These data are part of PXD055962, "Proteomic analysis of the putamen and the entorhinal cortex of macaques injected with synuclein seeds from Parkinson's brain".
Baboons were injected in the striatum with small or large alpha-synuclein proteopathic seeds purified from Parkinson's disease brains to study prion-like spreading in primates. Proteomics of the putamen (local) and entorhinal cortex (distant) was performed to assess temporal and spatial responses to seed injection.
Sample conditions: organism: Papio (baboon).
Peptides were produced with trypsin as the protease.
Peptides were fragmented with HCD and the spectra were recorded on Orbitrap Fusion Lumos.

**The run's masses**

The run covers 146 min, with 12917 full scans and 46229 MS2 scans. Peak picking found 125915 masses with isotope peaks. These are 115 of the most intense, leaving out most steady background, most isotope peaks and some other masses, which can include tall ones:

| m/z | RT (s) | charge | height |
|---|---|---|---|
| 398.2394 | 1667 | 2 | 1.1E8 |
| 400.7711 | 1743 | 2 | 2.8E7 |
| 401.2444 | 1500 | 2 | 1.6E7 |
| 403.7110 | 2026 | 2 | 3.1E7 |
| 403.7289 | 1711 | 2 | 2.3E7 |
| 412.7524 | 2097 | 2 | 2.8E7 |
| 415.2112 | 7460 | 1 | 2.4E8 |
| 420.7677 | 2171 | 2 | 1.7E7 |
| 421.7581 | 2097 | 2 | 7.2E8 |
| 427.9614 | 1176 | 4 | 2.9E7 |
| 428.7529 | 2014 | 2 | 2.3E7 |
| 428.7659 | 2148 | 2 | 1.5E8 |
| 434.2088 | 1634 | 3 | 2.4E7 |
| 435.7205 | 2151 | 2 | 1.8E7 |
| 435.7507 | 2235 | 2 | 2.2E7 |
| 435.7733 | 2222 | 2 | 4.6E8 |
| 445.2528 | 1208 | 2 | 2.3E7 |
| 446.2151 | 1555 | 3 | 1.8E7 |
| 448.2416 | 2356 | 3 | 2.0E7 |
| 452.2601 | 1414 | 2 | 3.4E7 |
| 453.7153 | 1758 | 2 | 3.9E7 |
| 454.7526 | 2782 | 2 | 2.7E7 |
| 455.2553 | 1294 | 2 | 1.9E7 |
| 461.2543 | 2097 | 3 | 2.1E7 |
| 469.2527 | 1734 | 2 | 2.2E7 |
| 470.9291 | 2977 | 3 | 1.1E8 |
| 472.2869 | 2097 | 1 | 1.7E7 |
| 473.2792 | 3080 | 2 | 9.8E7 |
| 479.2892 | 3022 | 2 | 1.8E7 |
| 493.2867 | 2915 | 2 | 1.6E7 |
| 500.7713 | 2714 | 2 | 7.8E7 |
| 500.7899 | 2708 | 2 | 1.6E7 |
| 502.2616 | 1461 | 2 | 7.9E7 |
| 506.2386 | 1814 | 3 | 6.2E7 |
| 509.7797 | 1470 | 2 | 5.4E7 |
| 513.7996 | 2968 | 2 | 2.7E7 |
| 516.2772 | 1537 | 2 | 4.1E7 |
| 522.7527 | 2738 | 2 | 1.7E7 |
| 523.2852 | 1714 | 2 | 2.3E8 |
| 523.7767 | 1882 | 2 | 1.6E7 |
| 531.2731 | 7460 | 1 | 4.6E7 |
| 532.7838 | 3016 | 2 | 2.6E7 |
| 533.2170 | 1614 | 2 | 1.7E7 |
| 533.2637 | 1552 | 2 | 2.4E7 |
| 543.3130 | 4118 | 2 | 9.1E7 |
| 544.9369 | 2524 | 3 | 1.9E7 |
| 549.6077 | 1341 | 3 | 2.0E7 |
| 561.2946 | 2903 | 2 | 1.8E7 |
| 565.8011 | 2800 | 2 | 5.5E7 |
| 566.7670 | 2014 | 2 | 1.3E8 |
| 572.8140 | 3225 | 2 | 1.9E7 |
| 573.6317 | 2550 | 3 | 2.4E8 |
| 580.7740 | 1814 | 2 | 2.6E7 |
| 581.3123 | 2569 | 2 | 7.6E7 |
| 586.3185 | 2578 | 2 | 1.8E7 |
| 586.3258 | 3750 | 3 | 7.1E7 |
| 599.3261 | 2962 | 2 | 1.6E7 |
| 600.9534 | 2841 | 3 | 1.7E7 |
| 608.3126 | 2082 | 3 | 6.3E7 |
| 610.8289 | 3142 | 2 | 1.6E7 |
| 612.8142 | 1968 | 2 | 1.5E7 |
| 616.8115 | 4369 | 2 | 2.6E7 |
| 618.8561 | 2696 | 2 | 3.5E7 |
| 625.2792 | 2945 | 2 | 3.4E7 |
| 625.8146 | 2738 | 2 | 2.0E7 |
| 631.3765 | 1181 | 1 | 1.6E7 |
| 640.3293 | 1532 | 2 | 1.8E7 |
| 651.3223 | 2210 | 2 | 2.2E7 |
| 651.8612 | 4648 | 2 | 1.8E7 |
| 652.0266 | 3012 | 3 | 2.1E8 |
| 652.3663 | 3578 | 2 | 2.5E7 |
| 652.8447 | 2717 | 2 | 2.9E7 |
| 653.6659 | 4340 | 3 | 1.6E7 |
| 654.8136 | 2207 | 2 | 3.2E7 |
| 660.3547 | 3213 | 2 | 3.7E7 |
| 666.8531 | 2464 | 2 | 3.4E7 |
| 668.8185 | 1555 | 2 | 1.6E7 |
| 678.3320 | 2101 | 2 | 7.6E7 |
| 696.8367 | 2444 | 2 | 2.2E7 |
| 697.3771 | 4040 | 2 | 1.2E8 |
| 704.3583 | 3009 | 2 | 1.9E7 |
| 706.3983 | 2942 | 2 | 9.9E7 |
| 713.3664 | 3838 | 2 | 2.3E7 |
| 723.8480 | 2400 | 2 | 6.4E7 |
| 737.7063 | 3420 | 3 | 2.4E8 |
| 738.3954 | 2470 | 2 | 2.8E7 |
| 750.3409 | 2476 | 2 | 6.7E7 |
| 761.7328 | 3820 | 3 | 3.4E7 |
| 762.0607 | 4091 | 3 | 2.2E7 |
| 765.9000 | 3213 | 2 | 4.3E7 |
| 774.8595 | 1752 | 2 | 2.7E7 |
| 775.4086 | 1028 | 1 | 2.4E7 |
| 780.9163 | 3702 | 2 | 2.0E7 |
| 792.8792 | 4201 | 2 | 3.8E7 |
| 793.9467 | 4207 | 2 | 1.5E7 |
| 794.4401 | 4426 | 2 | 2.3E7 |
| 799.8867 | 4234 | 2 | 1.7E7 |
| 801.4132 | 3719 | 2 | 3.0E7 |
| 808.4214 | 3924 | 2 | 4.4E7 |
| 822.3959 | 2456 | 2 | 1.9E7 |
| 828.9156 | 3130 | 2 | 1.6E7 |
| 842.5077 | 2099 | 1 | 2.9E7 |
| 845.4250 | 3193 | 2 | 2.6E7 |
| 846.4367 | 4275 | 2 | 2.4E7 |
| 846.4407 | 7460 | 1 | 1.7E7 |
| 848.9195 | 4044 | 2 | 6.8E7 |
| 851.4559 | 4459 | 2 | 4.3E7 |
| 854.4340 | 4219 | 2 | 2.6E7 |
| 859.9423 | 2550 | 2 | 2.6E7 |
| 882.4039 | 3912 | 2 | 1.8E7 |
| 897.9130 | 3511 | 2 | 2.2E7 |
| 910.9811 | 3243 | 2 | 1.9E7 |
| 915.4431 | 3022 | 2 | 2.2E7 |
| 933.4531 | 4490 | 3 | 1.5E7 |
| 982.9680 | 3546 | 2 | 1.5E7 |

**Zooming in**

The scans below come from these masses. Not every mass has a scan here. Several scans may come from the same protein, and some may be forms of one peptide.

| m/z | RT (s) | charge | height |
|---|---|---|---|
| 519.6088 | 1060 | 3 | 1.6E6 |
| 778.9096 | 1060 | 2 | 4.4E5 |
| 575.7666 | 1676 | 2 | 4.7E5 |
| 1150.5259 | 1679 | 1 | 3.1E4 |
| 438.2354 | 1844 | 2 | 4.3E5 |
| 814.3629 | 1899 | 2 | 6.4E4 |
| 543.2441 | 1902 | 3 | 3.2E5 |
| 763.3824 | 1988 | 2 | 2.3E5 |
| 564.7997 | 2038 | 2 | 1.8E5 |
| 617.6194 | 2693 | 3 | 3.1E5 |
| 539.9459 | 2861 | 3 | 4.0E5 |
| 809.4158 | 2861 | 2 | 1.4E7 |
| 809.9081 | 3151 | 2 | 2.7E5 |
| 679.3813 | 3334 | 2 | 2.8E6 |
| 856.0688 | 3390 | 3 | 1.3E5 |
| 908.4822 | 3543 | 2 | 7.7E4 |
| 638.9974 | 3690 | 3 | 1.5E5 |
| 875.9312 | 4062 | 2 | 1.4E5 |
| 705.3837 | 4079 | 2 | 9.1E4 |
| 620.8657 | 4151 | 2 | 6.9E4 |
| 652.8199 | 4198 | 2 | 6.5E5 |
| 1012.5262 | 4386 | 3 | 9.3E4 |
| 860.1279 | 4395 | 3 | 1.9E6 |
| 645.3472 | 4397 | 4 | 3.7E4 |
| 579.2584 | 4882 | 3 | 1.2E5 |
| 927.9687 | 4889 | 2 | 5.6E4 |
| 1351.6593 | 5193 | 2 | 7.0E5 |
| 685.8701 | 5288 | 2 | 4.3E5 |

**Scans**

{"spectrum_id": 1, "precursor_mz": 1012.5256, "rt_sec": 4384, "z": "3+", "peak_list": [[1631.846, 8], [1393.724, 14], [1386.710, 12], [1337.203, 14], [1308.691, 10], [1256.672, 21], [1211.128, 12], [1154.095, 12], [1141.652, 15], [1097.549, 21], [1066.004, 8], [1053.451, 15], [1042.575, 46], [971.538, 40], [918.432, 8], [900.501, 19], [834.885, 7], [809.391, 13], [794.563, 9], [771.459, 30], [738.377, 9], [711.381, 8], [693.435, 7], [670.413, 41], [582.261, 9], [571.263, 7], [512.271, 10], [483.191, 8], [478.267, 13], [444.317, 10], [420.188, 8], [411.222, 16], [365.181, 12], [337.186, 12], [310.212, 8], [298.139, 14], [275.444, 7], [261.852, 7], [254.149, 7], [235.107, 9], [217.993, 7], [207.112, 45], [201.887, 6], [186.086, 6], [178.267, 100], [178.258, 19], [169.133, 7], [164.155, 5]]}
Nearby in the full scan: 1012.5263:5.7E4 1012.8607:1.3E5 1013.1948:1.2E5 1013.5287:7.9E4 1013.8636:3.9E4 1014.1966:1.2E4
Interpreted peaks: y(4) 444.317, y(6) +PE 670.413, y(7) +T 771.459, y(8) +E 900.501, y(9) +A 971.538, y(10) +A 1042.575, y(11) +V 1141.652, y(12) +D 1256.672, y(22)^2 1097.549, y(23)^2 +I 1154.095, y(26)^2 +PVL 1308.691, y(27)^2 +G 1337.203, b(2) +SF 235.107, b(4) +QG 420.188, b(7)-18 711.381, a(2) 207.112, internal QG 186.086, internal GPV 254.149, internal PEA 298.139, internal PVL 310.212, internal PEAI 411.222
Peptide: SFQGPVLIGSSHGGVNIEDVAAETPEAIIK, very likely
Source protein: Succinate--CoA ligase [ADP-forming] subunit beta, mitochondrial (SUCLA2, A0A096NFT2, Papio anubis)

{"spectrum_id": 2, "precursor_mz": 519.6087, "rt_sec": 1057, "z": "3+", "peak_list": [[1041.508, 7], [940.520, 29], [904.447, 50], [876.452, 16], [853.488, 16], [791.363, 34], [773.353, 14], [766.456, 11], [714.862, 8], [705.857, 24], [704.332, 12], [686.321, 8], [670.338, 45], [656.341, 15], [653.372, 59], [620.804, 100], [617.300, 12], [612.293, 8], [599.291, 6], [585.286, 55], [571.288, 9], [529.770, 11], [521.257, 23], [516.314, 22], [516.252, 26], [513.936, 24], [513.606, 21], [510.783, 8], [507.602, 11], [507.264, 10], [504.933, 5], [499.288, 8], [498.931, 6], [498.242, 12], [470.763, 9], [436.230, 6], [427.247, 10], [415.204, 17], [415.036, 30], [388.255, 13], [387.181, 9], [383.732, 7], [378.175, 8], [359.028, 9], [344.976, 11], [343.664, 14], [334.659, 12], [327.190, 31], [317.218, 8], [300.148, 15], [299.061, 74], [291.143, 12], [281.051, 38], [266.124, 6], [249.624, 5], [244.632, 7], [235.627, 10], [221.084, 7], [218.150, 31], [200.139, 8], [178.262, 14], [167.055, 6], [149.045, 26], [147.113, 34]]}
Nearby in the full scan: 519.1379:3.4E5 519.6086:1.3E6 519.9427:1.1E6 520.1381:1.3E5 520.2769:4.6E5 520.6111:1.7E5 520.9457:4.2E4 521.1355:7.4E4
Interpreted peaks: y(1) +K 147.113, y(2) +A 218.150, y(3) +V 317.218, y(4) +A 388.255, y(5) +Q 516.314, y(6) +H 653.372, y(6)^2 327.190, y(7) +L 766.456, y(7)^2 383.732, y(8) +S 853.488, y(8)^2 427.247, y(9) +S 940.520, y(9)^2 470.763, b(4) 415.204, b(5) +T 516.252, b(6) +T 617.300, b(7) +S 704.332, b(8) +S 791.363, b(9) +L 904.447, b(10) +H 1041.508, b(10)^2 521.257, b(11)^2 +Q 585.286, b(12)^2 +A 620.804, b(13)^2 +V 670.338, b(14)^2 +A 705.857, y(2)-18 200.139, y(5)-17 499.288, b(5)-18 498.242, b(5)-18^2 249.624, b(6)-18 599.291, b(6)-18^2 300.148, b(7)-18 686.321, b(7)-18^2 343.664, b(8)-18 773.353, b(8)-18^2 387.181, b(12)-17^2 612.293, a(9) 876.452, precursor-18^3 513.606, precursor-17^3 513.936, internal HQ 266.124, internal HQAV 436.230
Peptide: RGSNTTSSLHQAVAK, near certain
Source protein: Cytochrome b-c1 complex subunit 2, mitochondrial (UQCRC2, A0A096NHA5, Papio anubis)

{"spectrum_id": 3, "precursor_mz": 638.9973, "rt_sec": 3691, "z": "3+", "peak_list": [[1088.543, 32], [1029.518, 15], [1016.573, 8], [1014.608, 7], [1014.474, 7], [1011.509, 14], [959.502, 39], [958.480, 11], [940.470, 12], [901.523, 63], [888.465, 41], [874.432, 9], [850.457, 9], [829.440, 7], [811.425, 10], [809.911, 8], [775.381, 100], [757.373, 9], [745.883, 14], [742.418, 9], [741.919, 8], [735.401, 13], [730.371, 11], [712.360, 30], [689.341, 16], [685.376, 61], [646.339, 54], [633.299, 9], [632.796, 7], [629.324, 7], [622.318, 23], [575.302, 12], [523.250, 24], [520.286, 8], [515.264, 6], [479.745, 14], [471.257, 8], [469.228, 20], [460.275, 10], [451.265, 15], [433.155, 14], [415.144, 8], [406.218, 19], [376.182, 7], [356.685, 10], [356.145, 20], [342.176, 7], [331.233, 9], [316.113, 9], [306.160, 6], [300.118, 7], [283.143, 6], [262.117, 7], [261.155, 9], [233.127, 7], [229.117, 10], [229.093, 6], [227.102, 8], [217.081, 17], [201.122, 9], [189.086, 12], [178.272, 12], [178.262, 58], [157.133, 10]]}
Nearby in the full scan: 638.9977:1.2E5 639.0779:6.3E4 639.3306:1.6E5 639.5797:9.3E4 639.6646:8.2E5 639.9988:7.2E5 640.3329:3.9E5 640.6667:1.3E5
Interpreted peaks: y(4) 520.286, y(8) 901.523, y(8)^2 451.265, y(9) +L 1014.608, y(12)^2 +PEE 685.376, y(13)^2 +L 741.919, b(2) +DT 217.081, b(4) +TD 433.155, b(3)-18 300.118, b(4)-18 415.144, b(13)-18^2 689.341, a(2) 189.086, internal PEE 356.145, internal LPEE 469.228, y(13)^2+i 742.418
Peptide: DTTDLPEELPGVKPFTR, very likely
Source protein: Methylmalonyl-CoA mutase, mitochondrial (MMUT, A0A2I3LKC4, Papio anubis)
Likely interfering peptide: QTLQSATVEAIEADEAIK (3+), giving y(3) 331.233, y(4) 460.275, b(4) 471.257, y(5) 575.302, b(6) 629.324, y(6) 646.339, b(7) 730.371, y(7) 775.381, b(8) 829.440, y(8) 888.465, b(9) 958.480, y(9) 959.502, b(10) 1029.518, y(10) 1088.543

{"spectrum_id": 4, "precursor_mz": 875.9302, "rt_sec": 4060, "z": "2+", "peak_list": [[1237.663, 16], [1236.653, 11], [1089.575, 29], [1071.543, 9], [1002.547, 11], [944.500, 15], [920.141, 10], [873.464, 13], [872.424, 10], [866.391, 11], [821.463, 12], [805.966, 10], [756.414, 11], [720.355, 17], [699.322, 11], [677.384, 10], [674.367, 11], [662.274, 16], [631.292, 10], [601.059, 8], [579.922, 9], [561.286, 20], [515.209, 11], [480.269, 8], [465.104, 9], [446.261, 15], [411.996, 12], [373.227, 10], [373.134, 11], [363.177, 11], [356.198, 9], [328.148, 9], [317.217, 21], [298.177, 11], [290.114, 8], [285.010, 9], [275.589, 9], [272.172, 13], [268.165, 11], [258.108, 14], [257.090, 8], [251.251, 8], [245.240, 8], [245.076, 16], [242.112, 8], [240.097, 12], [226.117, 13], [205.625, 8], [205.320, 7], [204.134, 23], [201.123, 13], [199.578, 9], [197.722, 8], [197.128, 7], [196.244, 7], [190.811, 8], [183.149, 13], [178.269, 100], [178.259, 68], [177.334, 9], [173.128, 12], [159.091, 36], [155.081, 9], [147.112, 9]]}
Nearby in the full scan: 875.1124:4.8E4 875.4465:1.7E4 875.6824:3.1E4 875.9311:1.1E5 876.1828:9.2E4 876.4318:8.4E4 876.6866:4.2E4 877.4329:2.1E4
Interpreted peaks: y(2) +PR 272.172, y(4) +AH 480.269, y(6) +YL 756.414, y(8) +FV 1002.547, y(9) +S 1089.575, y(10) +F 1236.653, b(5) 515.209, b(6) +F 662.274, a(3) 258.108, y(10)+i 1237.663
Peptide: [Gln->pyro-Glu]-QSSTQFSFVYLAHPR, very likely
Source protein: RAVE complex protein Rav1 C-terminal domain-containing protein (A0A8I5NC54, Papio anubis)

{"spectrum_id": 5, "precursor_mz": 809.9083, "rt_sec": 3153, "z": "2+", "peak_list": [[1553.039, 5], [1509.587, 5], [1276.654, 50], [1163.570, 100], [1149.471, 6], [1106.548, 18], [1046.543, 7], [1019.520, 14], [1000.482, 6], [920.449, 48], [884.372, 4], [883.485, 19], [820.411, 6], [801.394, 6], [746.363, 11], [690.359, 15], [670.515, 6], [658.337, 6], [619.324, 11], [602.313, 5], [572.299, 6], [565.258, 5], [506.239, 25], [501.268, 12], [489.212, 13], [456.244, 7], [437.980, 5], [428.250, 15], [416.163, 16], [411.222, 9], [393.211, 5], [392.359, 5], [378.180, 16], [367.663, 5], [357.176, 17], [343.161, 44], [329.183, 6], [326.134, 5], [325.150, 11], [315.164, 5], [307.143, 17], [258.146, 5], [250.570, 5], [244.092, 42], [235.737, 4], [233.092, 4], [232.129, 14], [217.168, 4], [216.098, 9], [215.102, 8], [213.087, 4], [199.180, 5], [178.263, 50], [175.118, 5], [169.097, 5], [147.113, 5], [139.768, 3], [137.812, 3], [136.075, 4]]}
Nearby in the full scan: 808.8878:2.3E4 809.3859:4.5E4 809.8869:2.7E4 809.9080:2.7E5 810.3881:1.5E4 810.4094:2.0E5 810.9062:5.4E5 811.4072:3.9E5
Interpreted peaks: y(1) +K 147.113, y(2) +C[Carbamidomethyl] 307.143, y(3) +A 378.180, y(4) +Q 506.239, y(5) +I 619.324, y(6) +A 690.359, y(8) +TE 920.449, y(9) +V 1019.520, y(10) +S 1106.548, y(11) +G 1163.570, y(12) +I 1276.654, b(2) +VN[Deamidated] 215.102, b(3) +Q 343.161, b(4) +I 456.244, y(4)-17 489.212, b(3)-18 325.150, b(3)-17 326.134, a(3) 315.164, a(4) 428.250, precursor-17^2 801.394, internal N[Deamidated]Q-28 216.098, internal N[Deamidated]Q 244.092, internal IGS 258.146, internal N[Deamidated]QI 357.176
Peptide: VN[Deamidated]QIGSVTEAIQAC[Carbamidomethyl]K, very likely
Source protein: phosphopyruvate hydratase (ENO2, A0A096MTX5, Papio anubis)

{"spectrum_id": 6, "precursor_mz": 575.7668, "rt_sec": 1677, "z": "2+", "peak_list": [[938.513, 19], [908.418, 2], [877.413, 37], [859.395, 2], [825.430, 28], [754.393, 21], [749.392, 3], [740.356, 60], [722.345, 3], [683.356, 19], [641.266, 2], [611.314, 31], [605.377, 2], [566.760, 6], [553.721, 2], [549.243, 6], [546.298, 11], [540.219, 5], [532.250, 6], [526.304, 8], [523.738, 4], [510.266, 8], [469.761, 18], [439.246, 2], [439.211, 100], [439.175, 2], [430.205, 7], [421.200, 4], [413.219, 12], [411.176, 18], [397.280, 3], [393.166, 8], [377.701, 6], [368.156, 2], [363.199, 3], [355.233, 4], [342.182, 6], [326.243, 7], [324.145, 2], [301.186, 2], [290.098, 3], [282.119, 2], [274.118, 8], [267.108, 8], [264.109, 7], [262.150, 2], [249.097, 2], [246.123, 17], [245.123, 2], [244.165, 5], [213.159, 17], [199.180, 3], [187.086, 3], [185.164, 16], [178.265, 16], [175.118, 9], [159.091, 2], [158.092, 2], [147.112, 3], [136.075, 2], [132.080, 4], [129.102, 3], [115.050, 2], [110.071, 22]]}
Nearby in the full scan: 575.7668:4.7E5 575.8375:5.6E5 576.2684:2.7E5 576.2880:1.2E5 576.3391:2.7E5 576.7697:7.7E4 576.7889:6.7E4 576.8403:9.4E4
Interpreted peaks: y(1) +R 175.118, y(2) +S 262.150, y(3) +T 363.199, y(4) +F 510.266, y(5) +T 611.314, y(6) +E 740.356, y(7) +H 877.413, y(7)^2 439.211, y(8)^2 +W 532.250, b(2) +SW 274.118, b(3) +H 411.176, b(4) +E 540.219, b(5) +T 641.266, y(1)-17 158.092, y(2)-17 245.123, y(6)-18 722.345, y(7)-18^2 430.205, y(8)-17^2 523.738, b(3)-18 393.166, a(2) 246.123, precursor-18^2 566.760, internal HE-18 249.097, internal HE 267.108, internal WH 324.145, internal HET 368.156, H immonium 110.071, W immonium 159.091
Peptide: SWHETFTSR, near certain
Source protein: a variant or close relative of ATP synthase peripheral stalk subunit d, mitochondrial (A0A096NEG4, Papio anubis)
Likely interfering peptide: VLIAAHGNSLR (2+), giving b(2) 213.159, b(3) 326.243, b(4) 397.280, y(5) 546.298, b(6) 605.377, y(6) 683.356, y(7) 754.393, y(8) 825.430, y(9) 938.513

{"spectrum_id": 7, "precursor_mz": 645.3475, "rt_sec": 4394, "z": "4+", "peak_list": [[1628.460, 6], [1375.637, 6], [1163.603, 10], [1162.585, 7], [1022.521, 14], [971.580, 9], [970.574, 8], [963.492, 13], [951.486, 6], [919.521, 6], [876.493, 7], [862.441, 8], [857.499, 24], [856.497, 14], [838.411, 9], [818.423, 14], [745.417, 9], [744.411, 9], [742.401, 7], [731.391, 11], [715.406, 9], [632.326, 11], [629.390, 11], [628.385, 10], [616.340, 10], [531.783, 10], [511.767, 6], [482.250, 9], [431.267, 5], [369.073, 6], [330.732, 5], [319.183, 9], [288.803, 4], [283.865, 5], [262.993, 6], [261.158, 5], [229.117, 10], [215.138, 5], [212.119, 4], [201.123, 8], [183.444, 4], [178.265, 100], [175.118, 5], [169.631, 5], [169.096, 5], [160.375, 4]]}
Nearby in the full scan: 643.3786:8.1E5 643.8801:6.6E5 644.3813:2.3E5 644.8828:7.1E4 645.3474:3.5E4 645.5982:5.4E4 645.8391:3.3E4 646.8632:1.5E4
Interpreted peaks: y(5) 632.326, y(6) +V 731.391, y(7) +S 818.423, y(11) 1162.585, b(8) 838.411, b(9) +I 951.486, b(10) +A 1022.521, b(10)^2 511.767
Peptide: AVDHINSTIAPALISSGLSVVEQEK, very likely
Source protein: phosphopyruvate hydratase (ENO2, A0A096MTX5, Papio anubis)

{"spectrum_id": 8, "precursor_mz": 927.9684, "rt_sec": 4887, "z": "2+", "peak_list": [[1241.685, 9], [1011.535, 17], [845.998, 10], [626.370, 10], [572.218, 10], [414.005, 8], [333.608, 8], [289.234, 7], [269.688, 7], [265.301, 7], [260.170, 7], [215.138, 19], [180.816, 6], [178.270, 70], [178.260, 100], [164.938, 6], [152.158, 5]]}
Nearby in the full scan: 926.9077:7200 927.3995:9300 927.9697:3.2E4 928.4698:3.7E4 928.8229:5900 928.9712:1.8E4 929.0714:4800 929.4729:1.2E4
Interpreted peaks: y(2) +PV 215.138, y(10) 1011.535
Peptide: TTADSAPSLPLEGITEGPV, toss-up
Source protein: Phospholipid phosphatase 4 (PLPP4, A0A2I3MND4, Papio anubis), if the peptide is right

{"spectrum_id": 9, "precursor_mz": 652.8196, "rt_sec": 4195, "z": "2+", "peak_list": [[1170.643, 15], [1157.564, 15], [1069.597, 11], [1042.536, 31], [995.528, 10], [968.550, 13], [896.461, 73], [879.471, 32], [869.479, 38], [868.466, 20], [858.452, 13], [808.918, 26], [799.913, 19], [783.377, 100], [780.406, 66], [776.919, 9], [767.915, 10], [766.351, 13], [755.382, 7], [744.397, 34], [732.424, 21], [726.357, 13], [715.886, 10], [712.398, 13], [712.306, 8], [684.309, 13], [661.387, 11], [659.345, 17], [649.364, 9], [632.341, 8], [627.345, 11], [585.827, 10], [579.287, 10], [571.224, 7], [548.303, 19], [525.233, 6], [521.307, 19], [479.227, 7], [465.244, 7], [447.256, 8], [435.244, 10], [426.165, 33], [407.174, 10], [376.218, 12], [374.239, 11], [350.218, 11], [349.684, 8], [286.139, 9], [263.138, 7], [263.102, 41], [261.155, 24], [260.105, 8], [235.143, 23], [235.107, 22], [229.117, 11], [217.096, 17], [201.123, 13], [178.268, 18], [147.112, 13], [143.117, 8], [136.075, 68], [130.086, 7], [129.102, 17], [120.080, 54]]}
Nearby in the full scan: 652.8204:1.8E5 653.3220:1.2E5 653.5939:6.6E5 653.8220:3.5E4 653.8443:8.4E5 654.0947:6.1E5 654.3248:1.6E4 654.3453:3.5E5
Interpreted peaks: nothing assigned
Peptide: no peptide assigned
Several fragments fit a peptide of similar m/z: VIHDNFGIVEGLM[Oxidation]TTVHAITATQK (4+), giving y(1) 147.112, b(3) 350.218, y(3) 376.218, y(4) 447.256, b(4) 465.244, y(5) 548.303, b(5) 579.287, y(6) 661.387, b(6) 726.357, y(7) 732.424, b(7) 783.377, y(8) 869.479, b(8) 896.461, y(9) 968.550, b(9) 995.528, y(10) 1069.597, y(11) 1170.643

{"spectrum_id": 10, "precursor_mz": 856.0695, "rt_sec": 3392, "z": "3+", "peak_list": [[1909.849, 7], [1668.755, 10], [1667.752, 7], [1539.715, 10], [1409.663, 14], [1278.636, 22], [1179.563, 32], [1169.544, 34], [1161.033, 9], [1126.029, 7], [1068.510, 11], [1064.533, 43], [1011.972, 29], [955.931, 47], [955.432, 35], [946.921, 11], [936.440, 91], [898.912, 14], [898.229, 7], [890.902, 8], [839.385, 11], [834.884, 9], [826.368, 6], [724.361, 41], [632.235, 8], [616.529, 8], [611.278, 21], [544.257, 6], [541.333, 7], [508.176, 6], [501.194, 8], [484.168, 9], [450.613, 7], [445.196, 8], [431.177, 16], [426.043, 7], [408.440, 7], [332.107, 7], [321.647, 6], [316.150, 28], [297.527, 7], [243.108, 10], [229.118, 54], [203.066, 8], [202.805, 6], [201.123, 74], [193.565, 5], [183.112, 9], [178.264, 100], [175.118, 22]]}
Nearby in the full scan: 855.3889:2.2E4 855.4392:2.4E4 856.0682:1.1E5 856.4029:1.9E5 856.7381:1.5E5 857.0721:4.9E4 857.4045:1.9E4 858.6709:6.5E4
Interpreted peaks: y(1) +R 175.118, y(5) 611.278, y(6) +I 724.361, y(7) +D 839.385, y(8) +P 936.440, y(9) +K 1064.533, y(10) +D 1179.563, y(11) +V 1278.636, y(12) +M 1409.663, y(14) +EE 1667.752, y(16) +NQ 1909.849, y(16)^2 955.432, y(17)^2 +L 1011.972, y(18)^2 +L 1068.510, y(19)^2 +D 1126.029, y(20)^2 +S 1169.544, b(2) +VE 229.118, b(3) +S 316.150, b(4) +D 431.177, b(5) +L 544.257, y(16)-17^2 946.921, y(20)-17^2 1161.033, a(2) 201.123, internal SD 203.066, internal NQ 243.108, internal ESD 332.107, internal NQEE 501.194, y(16)^2+i 955.931, y(14)+i 1668.755
Peptide: VESDLLNQEEMVDKPDIGSYER, near certain
Source protein: RAVE complex protein Rav1 C-terminal domain-containing protein (A0A8I5NC54, Papio anubis)

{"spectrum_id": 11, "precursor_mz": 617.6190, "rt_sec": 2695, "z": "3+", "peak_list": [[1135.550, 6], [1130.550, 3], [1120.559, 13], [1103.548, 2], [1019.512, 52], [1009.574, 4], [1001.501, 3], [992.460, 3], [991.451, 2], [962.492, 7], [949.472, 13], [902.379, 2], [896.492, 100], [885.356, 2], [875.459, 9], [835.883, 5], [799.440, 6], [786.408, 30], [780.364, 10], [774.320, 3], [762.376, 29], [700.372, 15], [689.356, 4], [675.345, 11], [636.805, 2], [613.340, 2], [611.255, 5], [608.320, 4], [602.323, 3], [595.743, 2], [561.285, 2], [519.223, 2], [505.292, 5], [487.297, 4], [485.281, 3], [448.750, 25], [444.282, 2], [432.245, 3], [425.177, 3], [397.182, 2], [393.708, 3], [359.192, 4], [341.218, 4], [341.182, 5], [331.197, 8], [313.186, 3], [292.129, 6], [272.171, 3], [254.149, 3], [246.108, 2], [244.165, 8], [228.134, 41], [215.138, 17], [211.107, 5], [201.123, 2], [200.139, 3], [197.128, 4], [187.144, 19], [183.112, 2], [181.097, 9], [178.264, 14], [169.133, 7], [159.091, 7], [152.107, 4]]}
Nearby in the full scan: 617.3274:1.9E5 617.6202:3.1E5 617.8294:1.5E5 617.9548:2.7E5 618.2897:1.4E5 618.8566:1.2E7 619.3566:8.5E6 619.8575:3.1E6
Interpreted peaks: y(4) 487.297, y(5) +D 602.323, y(6) +S 689.356, y(7) +P 786.408, y(7)^2 393.708, y(8) +Y 949.472, y(9) +W 1135.550, y(10)^2 +H 636.805, y(13)^2 +TAD 780.364, b(2) +YQ 292.129, b(7) 902.379, y(14)-17^2 835.883, b(7)-17 885.356, W immonium 159.091
Peptide: YQTADHWYPSDLQAR, near certain
Source protein: glutathione transferase (A0A2I3MAK1, Papio anubis)
Likely interfering peptide: LTGSLSGWTSPK (2+), giving b(2) 215.138, y(2) 244.165, y(3) 331.197, b(4) 359.192, y(4) 432.245, y(6) 675.345, y(7) 762.376, y(8) 875.459, y(9) 962.492, y(10) 1019.512, y(11) 1120.559

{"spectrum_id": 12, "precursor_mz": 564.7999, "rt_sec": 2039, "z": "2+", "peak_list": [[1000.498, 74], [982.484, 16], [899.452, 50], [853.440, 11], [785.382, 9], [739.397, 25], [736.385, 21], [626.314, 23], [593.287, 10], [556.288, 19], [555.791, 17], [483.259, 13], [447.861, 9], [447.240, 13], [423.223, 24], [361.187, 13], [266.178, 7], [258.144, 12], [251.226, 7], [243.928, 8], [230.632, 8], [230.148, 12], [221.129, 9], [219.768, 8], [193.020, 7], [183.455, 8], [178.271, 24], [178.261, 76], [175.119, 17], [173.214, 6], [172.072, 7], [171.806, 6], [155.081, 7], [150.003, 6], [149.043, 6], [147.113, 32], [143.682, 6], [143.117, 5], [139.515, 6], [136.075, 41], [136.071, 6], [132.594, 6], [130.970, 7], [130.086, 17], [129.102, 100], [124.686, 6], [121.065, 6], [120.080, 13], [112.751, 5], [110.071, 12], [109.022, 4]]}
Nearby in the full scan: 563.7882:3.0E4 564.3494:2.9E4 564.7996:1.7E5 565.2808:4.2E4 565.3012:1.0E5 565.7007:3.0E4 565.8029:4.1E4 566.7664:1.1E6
Interpreted peaks: y(1) +K 147.113, y(3) +FE 423.223, y(6) +AEI 736.385, y(7) +Y 899.452, y(8) +T 1000.498, b(2) +KT 230.148, b(5) +YAE 593.287, b(7) +IF 853.440, b(8) +E 982.484, y(1)-18 129.102, y(1)-17 130.086, y(2)-18 258.144, precursor-18^2 555.791, precursor-17^2 556.288, F immonium 120.080, Y immonium 136.075
Peptide: KTYAEIFEK, near certain
Source protein: NADH dehydrogenase [ubiquinone] 1 subunit C2 (NDUFC2, A0A096MW31, Papio anubis)

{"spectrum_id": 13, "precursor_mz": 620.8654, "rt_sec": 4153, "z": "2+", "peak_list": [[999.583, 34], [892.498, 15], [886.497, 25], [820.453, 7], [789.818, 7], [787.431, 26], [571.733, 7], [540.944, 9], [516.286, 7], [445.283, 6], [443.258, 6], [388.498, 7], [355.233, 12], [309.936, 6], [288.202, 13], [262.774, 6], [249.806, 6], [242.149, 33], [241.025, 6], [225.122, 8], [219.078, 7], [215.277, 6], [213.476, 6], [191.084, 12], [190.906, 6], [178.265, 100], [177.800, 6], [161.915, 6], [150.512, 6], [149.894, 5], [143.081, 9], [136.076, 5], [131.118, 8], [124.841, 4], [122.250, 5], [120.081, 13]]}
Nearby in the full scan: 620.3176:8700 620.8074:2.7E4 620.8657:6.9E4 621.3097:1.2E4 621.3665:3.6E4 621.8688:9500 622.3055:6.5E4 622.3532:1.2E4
Interpreted peaks: y(2) +LR 288.202, y(7) 787.431, y(8) +V 886.497, y(9) +L 999.583, b(2) +LQ 242.149, b(3) +L 355.233, b(2)-17 225.122
Peptide: LQLVGDVIDLR, very likely
Source protein: Protein piccolo (PCLO, A0A8I5NH78, Papio anubis)

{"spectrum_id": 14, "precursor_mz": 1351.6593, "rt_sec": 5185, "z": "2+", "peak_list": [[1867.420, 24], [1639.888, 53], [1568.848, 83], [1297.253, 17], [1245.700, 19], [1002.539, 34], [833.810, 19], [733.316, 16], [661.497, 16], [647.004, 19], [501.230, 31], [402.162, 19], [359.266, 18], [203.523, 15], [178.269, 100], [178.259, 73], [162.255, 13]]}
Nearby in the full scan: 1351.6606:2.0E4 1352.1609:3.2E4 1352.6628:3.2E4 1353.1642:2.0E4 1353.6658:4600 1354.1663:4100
Interpreted peaks: y(3) +LVK 359.266, y(9) 1002.539, y(14) 1568.848, y(15) +A 1639.888, b(4) 402.162, b(5) +V 501.230
Peptide: DATNVGDEGGFAPNILENSEALELVK, toss-up
Source protein: phosphopyruvate hydratase (ENO2, A0A096MTX5, Papio anubis), if the peptide is right

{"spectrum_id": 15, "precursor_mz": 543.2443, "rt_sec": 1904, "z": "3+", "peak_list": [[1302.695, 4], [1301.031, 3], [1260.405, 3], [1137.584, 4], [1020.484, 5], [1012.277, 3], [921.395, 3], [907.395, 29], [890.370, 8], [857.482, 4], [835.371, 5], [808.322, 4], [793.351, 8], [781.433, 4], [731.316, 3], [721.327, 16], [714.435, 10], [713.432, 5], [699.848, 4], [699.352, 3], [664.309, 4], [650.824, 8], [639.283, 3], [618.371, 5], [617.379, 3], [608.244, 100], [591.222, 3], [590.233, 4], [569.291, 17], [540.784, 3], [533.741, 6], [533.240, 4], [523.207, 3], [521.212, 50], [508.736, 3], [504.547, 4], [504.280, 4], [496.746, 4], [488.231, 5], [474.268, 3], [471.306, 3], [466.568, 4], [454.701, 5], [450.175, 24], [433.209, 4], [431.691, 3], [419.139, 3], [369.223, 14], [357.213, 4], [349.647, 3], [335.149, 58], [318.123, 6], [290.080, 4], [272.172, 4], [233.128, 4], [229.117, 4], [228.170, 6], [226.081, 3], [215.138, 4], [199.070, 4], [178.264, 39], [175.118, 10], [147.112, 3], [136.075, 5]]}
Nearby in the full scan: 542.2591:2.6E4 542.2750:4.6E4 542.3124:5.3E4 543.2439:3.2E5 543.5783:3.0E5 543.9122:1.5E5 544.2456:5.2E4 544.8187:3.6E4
Interpreted peaks: y(1) +R 175.118, y(2) +C[Carbamidomethyl] 335.149, y(3) +D 450.175, y(4) +A 521.212, y(5) +S 608.244, y(6) +L 721.327, y(7) +N 835.371, b(2) +VK 228.170, b(3) +E 357.213, b(4) +F 504.280, b(5) +C[Carbamidomethyl] 664.309, b(6) +E 793.351, b(7) +N 907.395, b(8) +L 1020.484, y(2)-17 318.123, y(5)-18 590.233, y(5)-17 591.222, b(7)-17 890.370, internal C[Carbamidomethyl]E 290.080
Peptide: VKEFC[Carbamidomethyl]ENLSADC[Carbamidomethyl]R, near certain
Source protein: Protein phosphatase 2 scaffold subunit Aalpha (PPP2R1A, A0A0A0MWP4, Papio anubis)
Likely interfering peptide: SSGPYGGGGQYFAKPR (3+), giving y(2) 272.172, y(4) 471.306, y(5) 618.371, y(6) 781.433, y(11) 1137.584

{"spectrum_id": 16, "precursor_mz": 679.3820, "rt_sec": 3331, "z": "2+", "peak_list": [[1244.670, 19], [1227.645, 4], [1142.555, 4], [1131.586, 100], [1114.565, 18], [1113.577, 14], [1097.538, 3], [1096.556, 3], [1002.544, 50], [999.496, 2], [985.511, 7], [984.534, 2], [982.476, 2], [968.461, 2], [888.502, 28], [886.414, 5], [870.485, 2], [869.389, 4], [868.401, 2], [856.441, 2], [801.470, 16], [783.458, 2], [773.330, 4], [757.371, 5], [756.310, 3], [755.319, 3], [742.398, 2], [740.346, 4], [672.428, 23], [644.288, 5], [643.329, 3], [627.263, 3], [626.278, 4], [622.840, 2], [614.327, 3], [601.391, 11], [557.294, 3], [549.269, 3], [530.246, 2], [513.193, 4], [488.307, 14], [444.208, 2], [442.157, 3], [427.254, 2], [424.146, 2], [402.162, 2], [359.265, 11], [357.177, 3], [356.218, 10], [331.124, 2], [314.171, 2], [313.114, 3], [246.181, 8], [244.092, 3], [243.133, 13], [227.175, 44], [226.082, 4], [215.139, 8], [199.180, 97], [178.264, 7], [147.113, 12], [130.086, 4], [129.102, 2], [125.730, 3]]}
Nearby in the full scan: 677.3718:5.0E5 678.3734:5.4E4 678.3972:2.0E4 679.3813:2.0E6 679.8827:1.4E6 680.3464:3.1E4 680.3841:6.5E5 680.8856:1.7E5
Interpreted peaks: y(1) +K 147.113, y(2) +V 246.181, y(3) +L 359.265, y(4) +E 488.307, y(5) +L 601.391, y(6) +A 672.428, y(7) +E 801.470, y(8) +S 888.502, y(9) +N 1002.544, y(10) +E 1131.586, y(11) +L 1244.670, y(11)^2 622.840, b(2) +IL 227.175, b(3) +E 356.218, b(5) +NS 557.294, b(7) +EA 757.371, b(9) +LE 999.496, y(1)-18 129.102, y(1)-17 130.086, y(7)-18 783.458, y(8)-18 870.485, y(9)-18 984.534, y(9)-17 985.511, y(10)-18 1113.577, y(10)-17 1114.565, y(11)-17 1227.645, y(11)-17^2 614.327, b(7)-17 740.346, b(9)-17 982.476, a(2) 199.180, internal LE-28 215.139, internal EN-18 226.082, internal LE 243.133, internal EN 244.092, internal ENS-18 313.114, internal EAL 314.171, internal ENS 331.124, internal LEN 357.177, internal NSEA 402.162, internal ALEL 427.254, internal LENS 444.208
Peptide: ILENSEALELVK, near certain
Source protein: phosphopyruvate hydratase (ENO2, A0A096MTX5, Papio anubis)

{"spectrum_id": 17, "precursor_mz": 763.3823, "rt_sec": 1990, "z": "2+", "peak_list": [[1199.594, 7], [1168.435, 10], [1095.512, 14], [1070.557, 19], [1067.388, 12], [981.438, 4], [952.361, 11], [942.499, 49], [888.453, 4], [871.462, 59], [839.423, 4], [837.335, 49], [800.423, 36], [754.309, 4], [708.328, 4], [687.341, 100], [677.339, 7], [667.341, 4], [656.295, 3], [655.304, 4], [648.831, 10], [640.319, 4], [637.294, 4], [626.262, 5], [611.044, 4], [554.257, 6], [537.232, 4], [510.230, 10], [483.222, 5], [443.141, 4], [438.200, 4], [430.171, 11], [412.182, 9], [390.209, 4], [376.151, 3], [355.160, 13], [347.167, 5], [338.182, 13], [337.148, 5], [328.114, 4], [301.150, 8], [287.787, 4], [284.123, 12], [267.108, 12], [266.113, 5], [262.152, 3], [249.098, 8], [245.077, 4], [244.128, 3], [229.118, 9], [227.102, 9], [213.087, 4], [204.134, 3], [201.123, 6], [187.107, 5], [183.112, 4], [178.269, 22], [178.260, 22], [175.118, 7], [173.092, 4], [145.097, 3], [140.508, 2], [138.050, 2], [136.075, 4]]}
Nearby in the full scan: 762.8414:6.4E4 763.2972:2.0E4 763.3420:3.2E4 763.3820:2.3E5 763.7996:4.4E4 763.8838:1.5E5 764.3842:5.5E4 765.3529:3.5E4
Interpreted peaks: y(1) +R 175.118, y(2) +S 262.152, y(3) +Q 390.209, y(6) +PAE 687.341, y(7) +L 800.423, y(8) +A 871.462, y(9) +A 942.499, y(10) +Q 1070.557, y(11) +E 1199.594, y(12)^2 +P 648.831, y(13)^2 +G 677.339, b(2) +TA 173.092, b(7) 655.304, b(9) +AL 839.423, y(12)-17^2 640.319, b(5)-18 438.200, b(7)-18 637.294, b(8)-18 708.328, a(2) 145.097, internal PE 227.102, internal GPE-18 266.113, internal GPE 284.123, internal PEQ-18 337.148, internal PEQ 355.160, internal GPEQ 412.182
Peptide: TAGPEQAALPAEQSR, near certain
Source protein: Thioredoxin related transmembrane protein 4 (TMX4, A0A096NVH3, Papio anubis)

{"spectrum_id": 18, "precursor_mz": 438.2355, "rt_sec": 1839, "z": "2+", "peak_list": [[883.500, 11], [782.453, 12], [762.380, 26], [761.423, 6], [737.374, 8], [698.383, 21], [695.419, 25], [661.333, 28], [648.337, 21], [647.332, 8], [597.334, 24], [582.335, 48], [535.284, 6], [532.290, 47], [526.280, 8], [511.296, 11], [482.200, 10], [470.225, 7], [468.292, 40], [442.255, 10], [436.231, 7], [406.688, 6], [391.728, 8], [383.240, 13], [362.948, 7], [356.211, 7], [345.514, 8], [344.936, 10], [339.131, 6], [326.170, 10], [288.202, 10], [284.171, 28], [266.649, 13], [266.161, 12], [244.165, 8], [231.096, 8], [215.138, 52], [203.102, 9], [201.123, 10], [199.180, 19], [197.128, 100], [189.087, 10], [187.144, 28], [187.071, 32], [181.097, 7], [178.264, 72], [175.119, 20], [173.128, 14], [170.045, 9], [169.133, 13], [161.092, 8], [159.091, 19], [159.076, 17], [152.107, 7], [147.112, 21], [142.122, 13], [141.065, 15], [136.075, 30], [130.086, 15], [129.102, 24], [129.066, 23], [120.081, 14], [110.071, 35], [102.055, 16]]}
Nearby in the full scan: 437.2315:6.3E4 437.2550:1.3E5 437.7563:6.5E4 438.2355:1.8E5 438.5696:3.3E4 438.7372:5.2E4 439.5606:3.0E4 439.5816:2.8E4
Interpreted peaks: y(1) +R 175.119, y(2) +I 288.202, y(4) +PM[Oxidation] 532.290, y(4)^2 266.649, y(5) +E 661.333, y(6) +T 762.380, b(2) +LT 215.138, y(4)-64 468.292, y(5)-64 597.334, y(6)-64 698.383, b(2)-18 197.128, b(3)-18 326.170, a(2) 187.144, E immonium 102.055
Peptide: LTEPM[Oxidation]IR, near certain
Source protein: NADH-ubiquinone oxidoreductase 75 kDa subunit, mitochondrial (NDUFS1, A0A2I3LY04, Papio anubis)
Likely interfering peptide: EIGETSLAQVHK (3+), giving y(1) 147.112, y(2) 284.171, y(3) 383.240, y(4) 511.296, y(5) 582.335, y(6) 695.419, y(7) 782.453, y(8) 883.500

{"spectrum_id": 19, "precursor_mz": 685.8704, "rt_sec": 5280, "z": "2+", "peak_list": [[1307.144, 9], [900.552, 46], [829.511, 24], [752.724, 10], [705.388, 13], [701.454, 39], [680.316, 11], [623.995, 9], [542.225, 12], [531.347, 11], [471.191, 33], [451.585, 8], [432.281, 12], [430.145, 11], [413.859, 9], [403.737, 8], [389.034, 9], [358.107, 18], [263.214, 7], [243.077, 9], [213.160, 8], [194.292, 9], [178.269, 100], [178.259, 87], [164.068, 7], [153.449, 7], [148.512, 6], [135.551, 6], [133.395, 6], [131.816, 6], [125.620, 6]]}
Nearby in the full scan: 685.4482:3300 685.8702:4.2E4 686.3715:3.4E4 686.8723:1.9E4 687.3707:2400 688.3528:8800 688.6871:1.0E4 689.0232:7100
Interpreted peaks: y(4) 432.281, y(5) +V 531.347, y(7) +GI 701.454, y(8) +Q 829.511, y(9) +A 900.552, b(3) +C[Pyro-carbamidomethyl]DV 358.107, b(4) +I 471.191, b(5) +A 542.225
Peptide: C[Pyro-carbamidomethyl]DVIAQGIVTALK, likely
Source protein: Succinate--CoA ligase [ADP-forming] subunit beta, mitochondrial (SUCLA2, A0A096NFT2, Papio anubis), if the peptide is right

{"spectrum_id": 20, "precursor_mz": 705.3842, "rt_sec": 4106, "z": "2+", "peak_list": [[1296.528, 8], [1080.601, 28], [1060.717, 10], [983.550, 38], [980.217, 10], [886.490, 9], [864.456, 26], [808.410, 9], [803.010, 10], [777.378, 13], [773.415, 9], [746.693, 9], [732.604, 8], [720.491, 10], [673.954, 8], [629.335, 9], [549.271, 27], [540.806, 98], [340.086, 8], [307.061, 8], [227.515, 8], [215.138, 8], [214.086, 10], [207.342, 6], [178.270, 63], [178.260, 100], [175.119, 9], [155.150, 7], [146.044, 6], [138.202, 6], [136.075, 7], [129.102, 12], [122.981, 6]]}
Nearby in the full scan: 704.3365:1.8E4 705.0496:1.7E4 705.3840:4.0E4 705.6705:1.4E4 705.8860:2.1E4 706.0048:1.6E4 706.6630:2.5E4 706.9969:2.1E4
Interpreted peaks: y(1) +R 175.119, y(6) 773.415, y(7) +L 886.490, y(8) +P 983.550, y(9) +P 1080.601, y(9)^2 540.806, a(2) 215.138
Peptide: ELSPPLEQLIDR, very likely
Source protein: Spire type actin nucleation factor 1 (SPIRE1, A0A2I3MVL2, Papio anubis)

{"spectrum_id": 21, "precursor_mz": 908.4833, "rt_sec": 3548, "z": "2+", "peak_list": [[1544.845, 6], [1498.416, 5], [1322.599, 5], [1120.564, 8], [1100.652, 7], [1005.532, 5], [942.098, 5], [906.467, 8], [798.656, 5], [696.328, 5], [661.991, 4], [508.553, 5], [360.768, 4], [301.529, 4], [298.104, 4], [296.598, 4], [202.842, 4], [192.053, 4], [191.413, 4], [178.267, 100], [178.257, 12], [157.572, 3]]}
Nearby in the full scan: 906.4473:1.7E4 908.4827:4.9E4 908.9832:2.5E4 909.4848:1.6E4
Interpreted peaks: y(6) 696.328, y(8) +PL 906.467, y(9) +V 1005.532, y(10) +D 1120.564
Peptide: IIQGQGVDVPLSETGFR, very likely
Source protein: Fructose-2,6-bisphosphatase TIGAR (TIGAR, A0A096NR19, Papio anubis)

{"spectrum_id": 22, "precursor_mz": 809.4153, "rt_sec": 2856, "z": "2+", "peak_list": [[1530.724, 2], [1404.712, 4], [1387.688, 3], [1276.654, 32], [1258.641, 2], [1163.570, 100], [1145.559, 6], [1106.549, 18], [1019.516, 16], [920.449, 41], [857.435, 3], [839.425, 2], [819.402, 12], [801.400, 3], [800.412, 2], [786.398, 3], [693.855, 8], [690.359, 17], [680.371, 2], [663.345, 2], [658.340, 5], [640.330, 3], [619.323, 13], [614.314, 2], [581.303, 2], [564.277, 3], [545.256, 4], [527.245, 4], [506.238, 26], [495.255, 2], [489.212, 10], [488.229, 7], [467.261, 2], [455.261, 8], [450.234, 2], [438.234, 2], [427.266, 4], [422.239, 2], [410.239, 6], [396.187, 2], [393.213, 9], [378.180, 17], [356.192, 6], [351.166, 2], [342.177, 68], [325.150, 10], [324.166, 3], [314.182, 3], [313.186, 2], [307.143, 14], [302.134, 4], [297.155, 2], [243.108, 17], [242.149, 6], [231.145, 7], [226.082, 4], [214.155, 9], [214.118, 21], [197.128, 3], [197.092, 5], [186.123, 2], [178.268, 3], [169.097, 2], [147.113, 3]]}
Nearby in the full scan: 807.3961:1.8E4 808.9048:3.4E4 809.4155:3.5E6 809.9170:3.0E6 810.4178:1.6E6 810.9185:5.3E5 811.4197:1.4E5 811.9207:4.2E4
Compared with scan 5, the neutral mass is about 0.99 Da lighter. The peaks in common include that scan's y(4), y(5), y(6), y(8), y(9), y(10), y(11) and y(12). Shifted by that mass: scan 5's b(2) to 214.118, b(3) to 342.177, b(4) to 455.261.
Interpreted peaks: y(1) +K 147.113, y(2) +C[Carbamidomethyl] 307.143, y(3) +A 378.180, y(4) +Q 506.238, y(5) +I 619.323, y(6) +A 690.359, y(7) +E 819.402, y(8) +T 920.449, y(9) +V 1019.516, y(10) +S 1106.549, y(11) +G 1163.570, y(12) +I 1276.654, y(13) +Q 1404.712, b(2) +VN 214.118, b(3) +Q 342.177, b(4) +I 455.261, y(4)-18 488.229, y(4)-17 489.212, y(11)-18 1145.559, y(12)-18 1258.641, y(13)-17 1387.688, y(13)-18^2 693.855, b(2)-17 197.092, b(3)-18 324.166, b(3)-17 325.150, b(4)-17 438.234, b(5)-17 495.255, b(6)-18 581.303, b(7)-18 680.371, a(2) 186.123, a(3) 314.182, a(4) 427.266, precursor-18^2 800.412, internal QI-28 214.155, internal QI 242.149, internal NQ 243.108, internal TEA 302.134, internal AIQ 313.186, internal NQI 356.192
Peptide: VNQIGSVTEAIQAC[Carbamidomethyl]K, near certain
Source protein: phosphopyruvate hydratase (ENO2, A0A096MTX5, Papio anubis)

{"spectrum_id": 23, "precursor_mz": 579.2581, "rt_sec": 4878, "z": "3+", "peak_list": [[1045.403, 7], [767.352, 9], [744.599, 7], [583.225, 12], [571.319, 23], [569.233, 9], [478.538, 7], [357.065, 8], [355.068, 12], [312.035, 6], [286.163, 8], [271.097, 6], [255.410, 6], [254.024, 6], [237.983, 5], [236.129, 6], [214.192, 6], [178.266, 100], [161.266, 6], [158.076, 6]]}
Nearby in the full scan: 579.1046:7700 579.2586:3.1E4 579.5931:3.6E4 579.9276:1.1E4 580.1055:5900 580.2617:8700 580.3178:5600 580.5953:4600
Interpreted peaks: y(10)^2 583.225, b(6) 571.319
Peptide: IVDSGVQTDDEDATDR, toss-up
Source protein: Protein piccolo (PCLO, A0A8I5NH78, Papio anubis), if the peptide is right

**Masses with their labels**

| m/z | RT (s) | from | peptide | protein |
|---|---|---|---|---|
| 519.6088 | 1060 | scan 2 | RGSNTTSSLHQAVAK | UQCRC2 |
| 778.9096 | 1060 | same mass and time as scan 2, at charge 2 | RGSNTTSSLHQAVAK | UQCRC2 |
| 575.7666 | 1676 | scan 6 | SWHETFTSR | a variant or close relative of ATP synthase peripheral stalk subunit d, mitochondrial (A0A096NEG4) |
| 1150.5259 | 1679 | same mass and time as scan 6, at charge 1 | SWHETFTSR | a variant or close relative of ATP synthase peripheral stalk subunit d, mitochondrial (A0A096NEG4) |
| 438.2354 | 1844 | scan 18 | LTEPM[Oxidation]IR | NDUFS1 |
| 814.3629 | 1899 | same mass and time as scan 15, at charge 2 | VKEFC[Carbamidomethyl]ENLSADC[Carbamidomethyl]R | PPP2R1A |
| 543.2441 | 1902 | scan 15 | VKEFC[Carbamidomethyl]ENLSADC[Carbamidomethyl]R | PPP2R1A |
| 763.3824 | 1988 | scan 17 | TAGPEQAALPAEQSR | TMX4 |
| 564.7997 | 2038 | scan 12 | KTYAEIFEK | NDUFC2 |
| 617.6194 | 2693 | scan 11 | YQTADHWYPSDLQAR | glutathione transferase (A0A2I3MAK1) |
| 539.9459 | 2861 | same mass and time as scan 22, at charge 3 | VNQIGSVTEAIQAC[Carbamidomethyl]K | ENO2 |
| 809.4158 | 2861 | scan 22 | VNQIGSVTEAIQAC[Carbamidomethyl]K | ENO2 |
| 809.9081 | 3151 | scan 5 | VN[Deamidated]QIGSVTEAIQAC[Carbamidomethyl]K | ENO2 |
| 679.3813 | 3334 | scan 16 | ILENSEALELVK | ENO2 |
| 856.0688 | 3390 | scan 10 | VESDLLNQEEMVDKPDIGSYER | RAVE complex protein Rav1 C-terminal domain-containing protein (A0A8I5NC54) |
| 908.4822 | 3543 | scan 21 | IIQGQGVDVPLSETGFR | TIGAR |
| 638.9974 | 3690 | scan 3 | DTTDLPEELPGVKPFTR | MMUT |
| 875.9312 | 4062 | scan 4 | [Gln->pyro-Glu]-QSSTQFSFVYLAHPR | RAVE complex protein Rav1 C-terminal domain-containing protein (A0A8I5NC54) |
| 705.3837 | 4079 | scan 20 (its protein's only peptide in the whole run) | ELSPPLEQLIDR | SPIRE1 (rests on one peptide) |
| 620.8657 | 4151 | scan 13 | LQLVGDVIDLR | PCLO |
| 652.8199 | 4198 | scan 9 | unassigned | - |
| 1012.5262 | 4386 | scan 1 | SFQGPVLIGSSHGGVNIEDVAAETPEAIIK | SUCLA2 |
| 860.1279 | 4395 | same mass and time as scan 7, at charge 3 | AVDHINSTIAPALISSGLSVVEQEK | ENO2 |
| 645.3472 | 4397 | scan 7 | AVDHINSTIAPALISSGLSVVEQEK | ENO2 |
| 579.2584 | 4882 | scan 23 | IVDSGVQTDDEDATDR (uncertain) | PCLO, if the peptide is right |
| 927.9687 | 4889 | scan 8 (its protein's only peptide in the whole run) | TTADSAPSLPLEGITEGPV (uncertain) | PLPP4, if the peptide is right (rests on one peptide) |
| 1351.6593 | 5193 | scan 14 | DATNVGDEGGFAPNILENSEALELVK (uncertain) | ENO2, if the peptide is right |
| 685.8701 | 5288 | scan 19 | C[Pyro-carbamidomethyl]DVIAQGIVTALK (uncertain) | SUCLA2, if the peptide is right |

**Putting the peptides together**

- Scans 4 and 10: 2 peptides of RAVE complex protein Rav1 C-terminal domain-containing protein (A0A8I5NC54, Papio anubis). These scans cover residues 219-233 and 2105-2126 of its 3058 residues.
- Scans 5, 7, 16 and 22: 3 peptides of phosphopyruvate hydratase (ENO2, A0A096MTX5, Papio anubis). These scans cover residues 65-89, 217-228 and 344-358 of its 434 residues. Scan 14 may belong here too.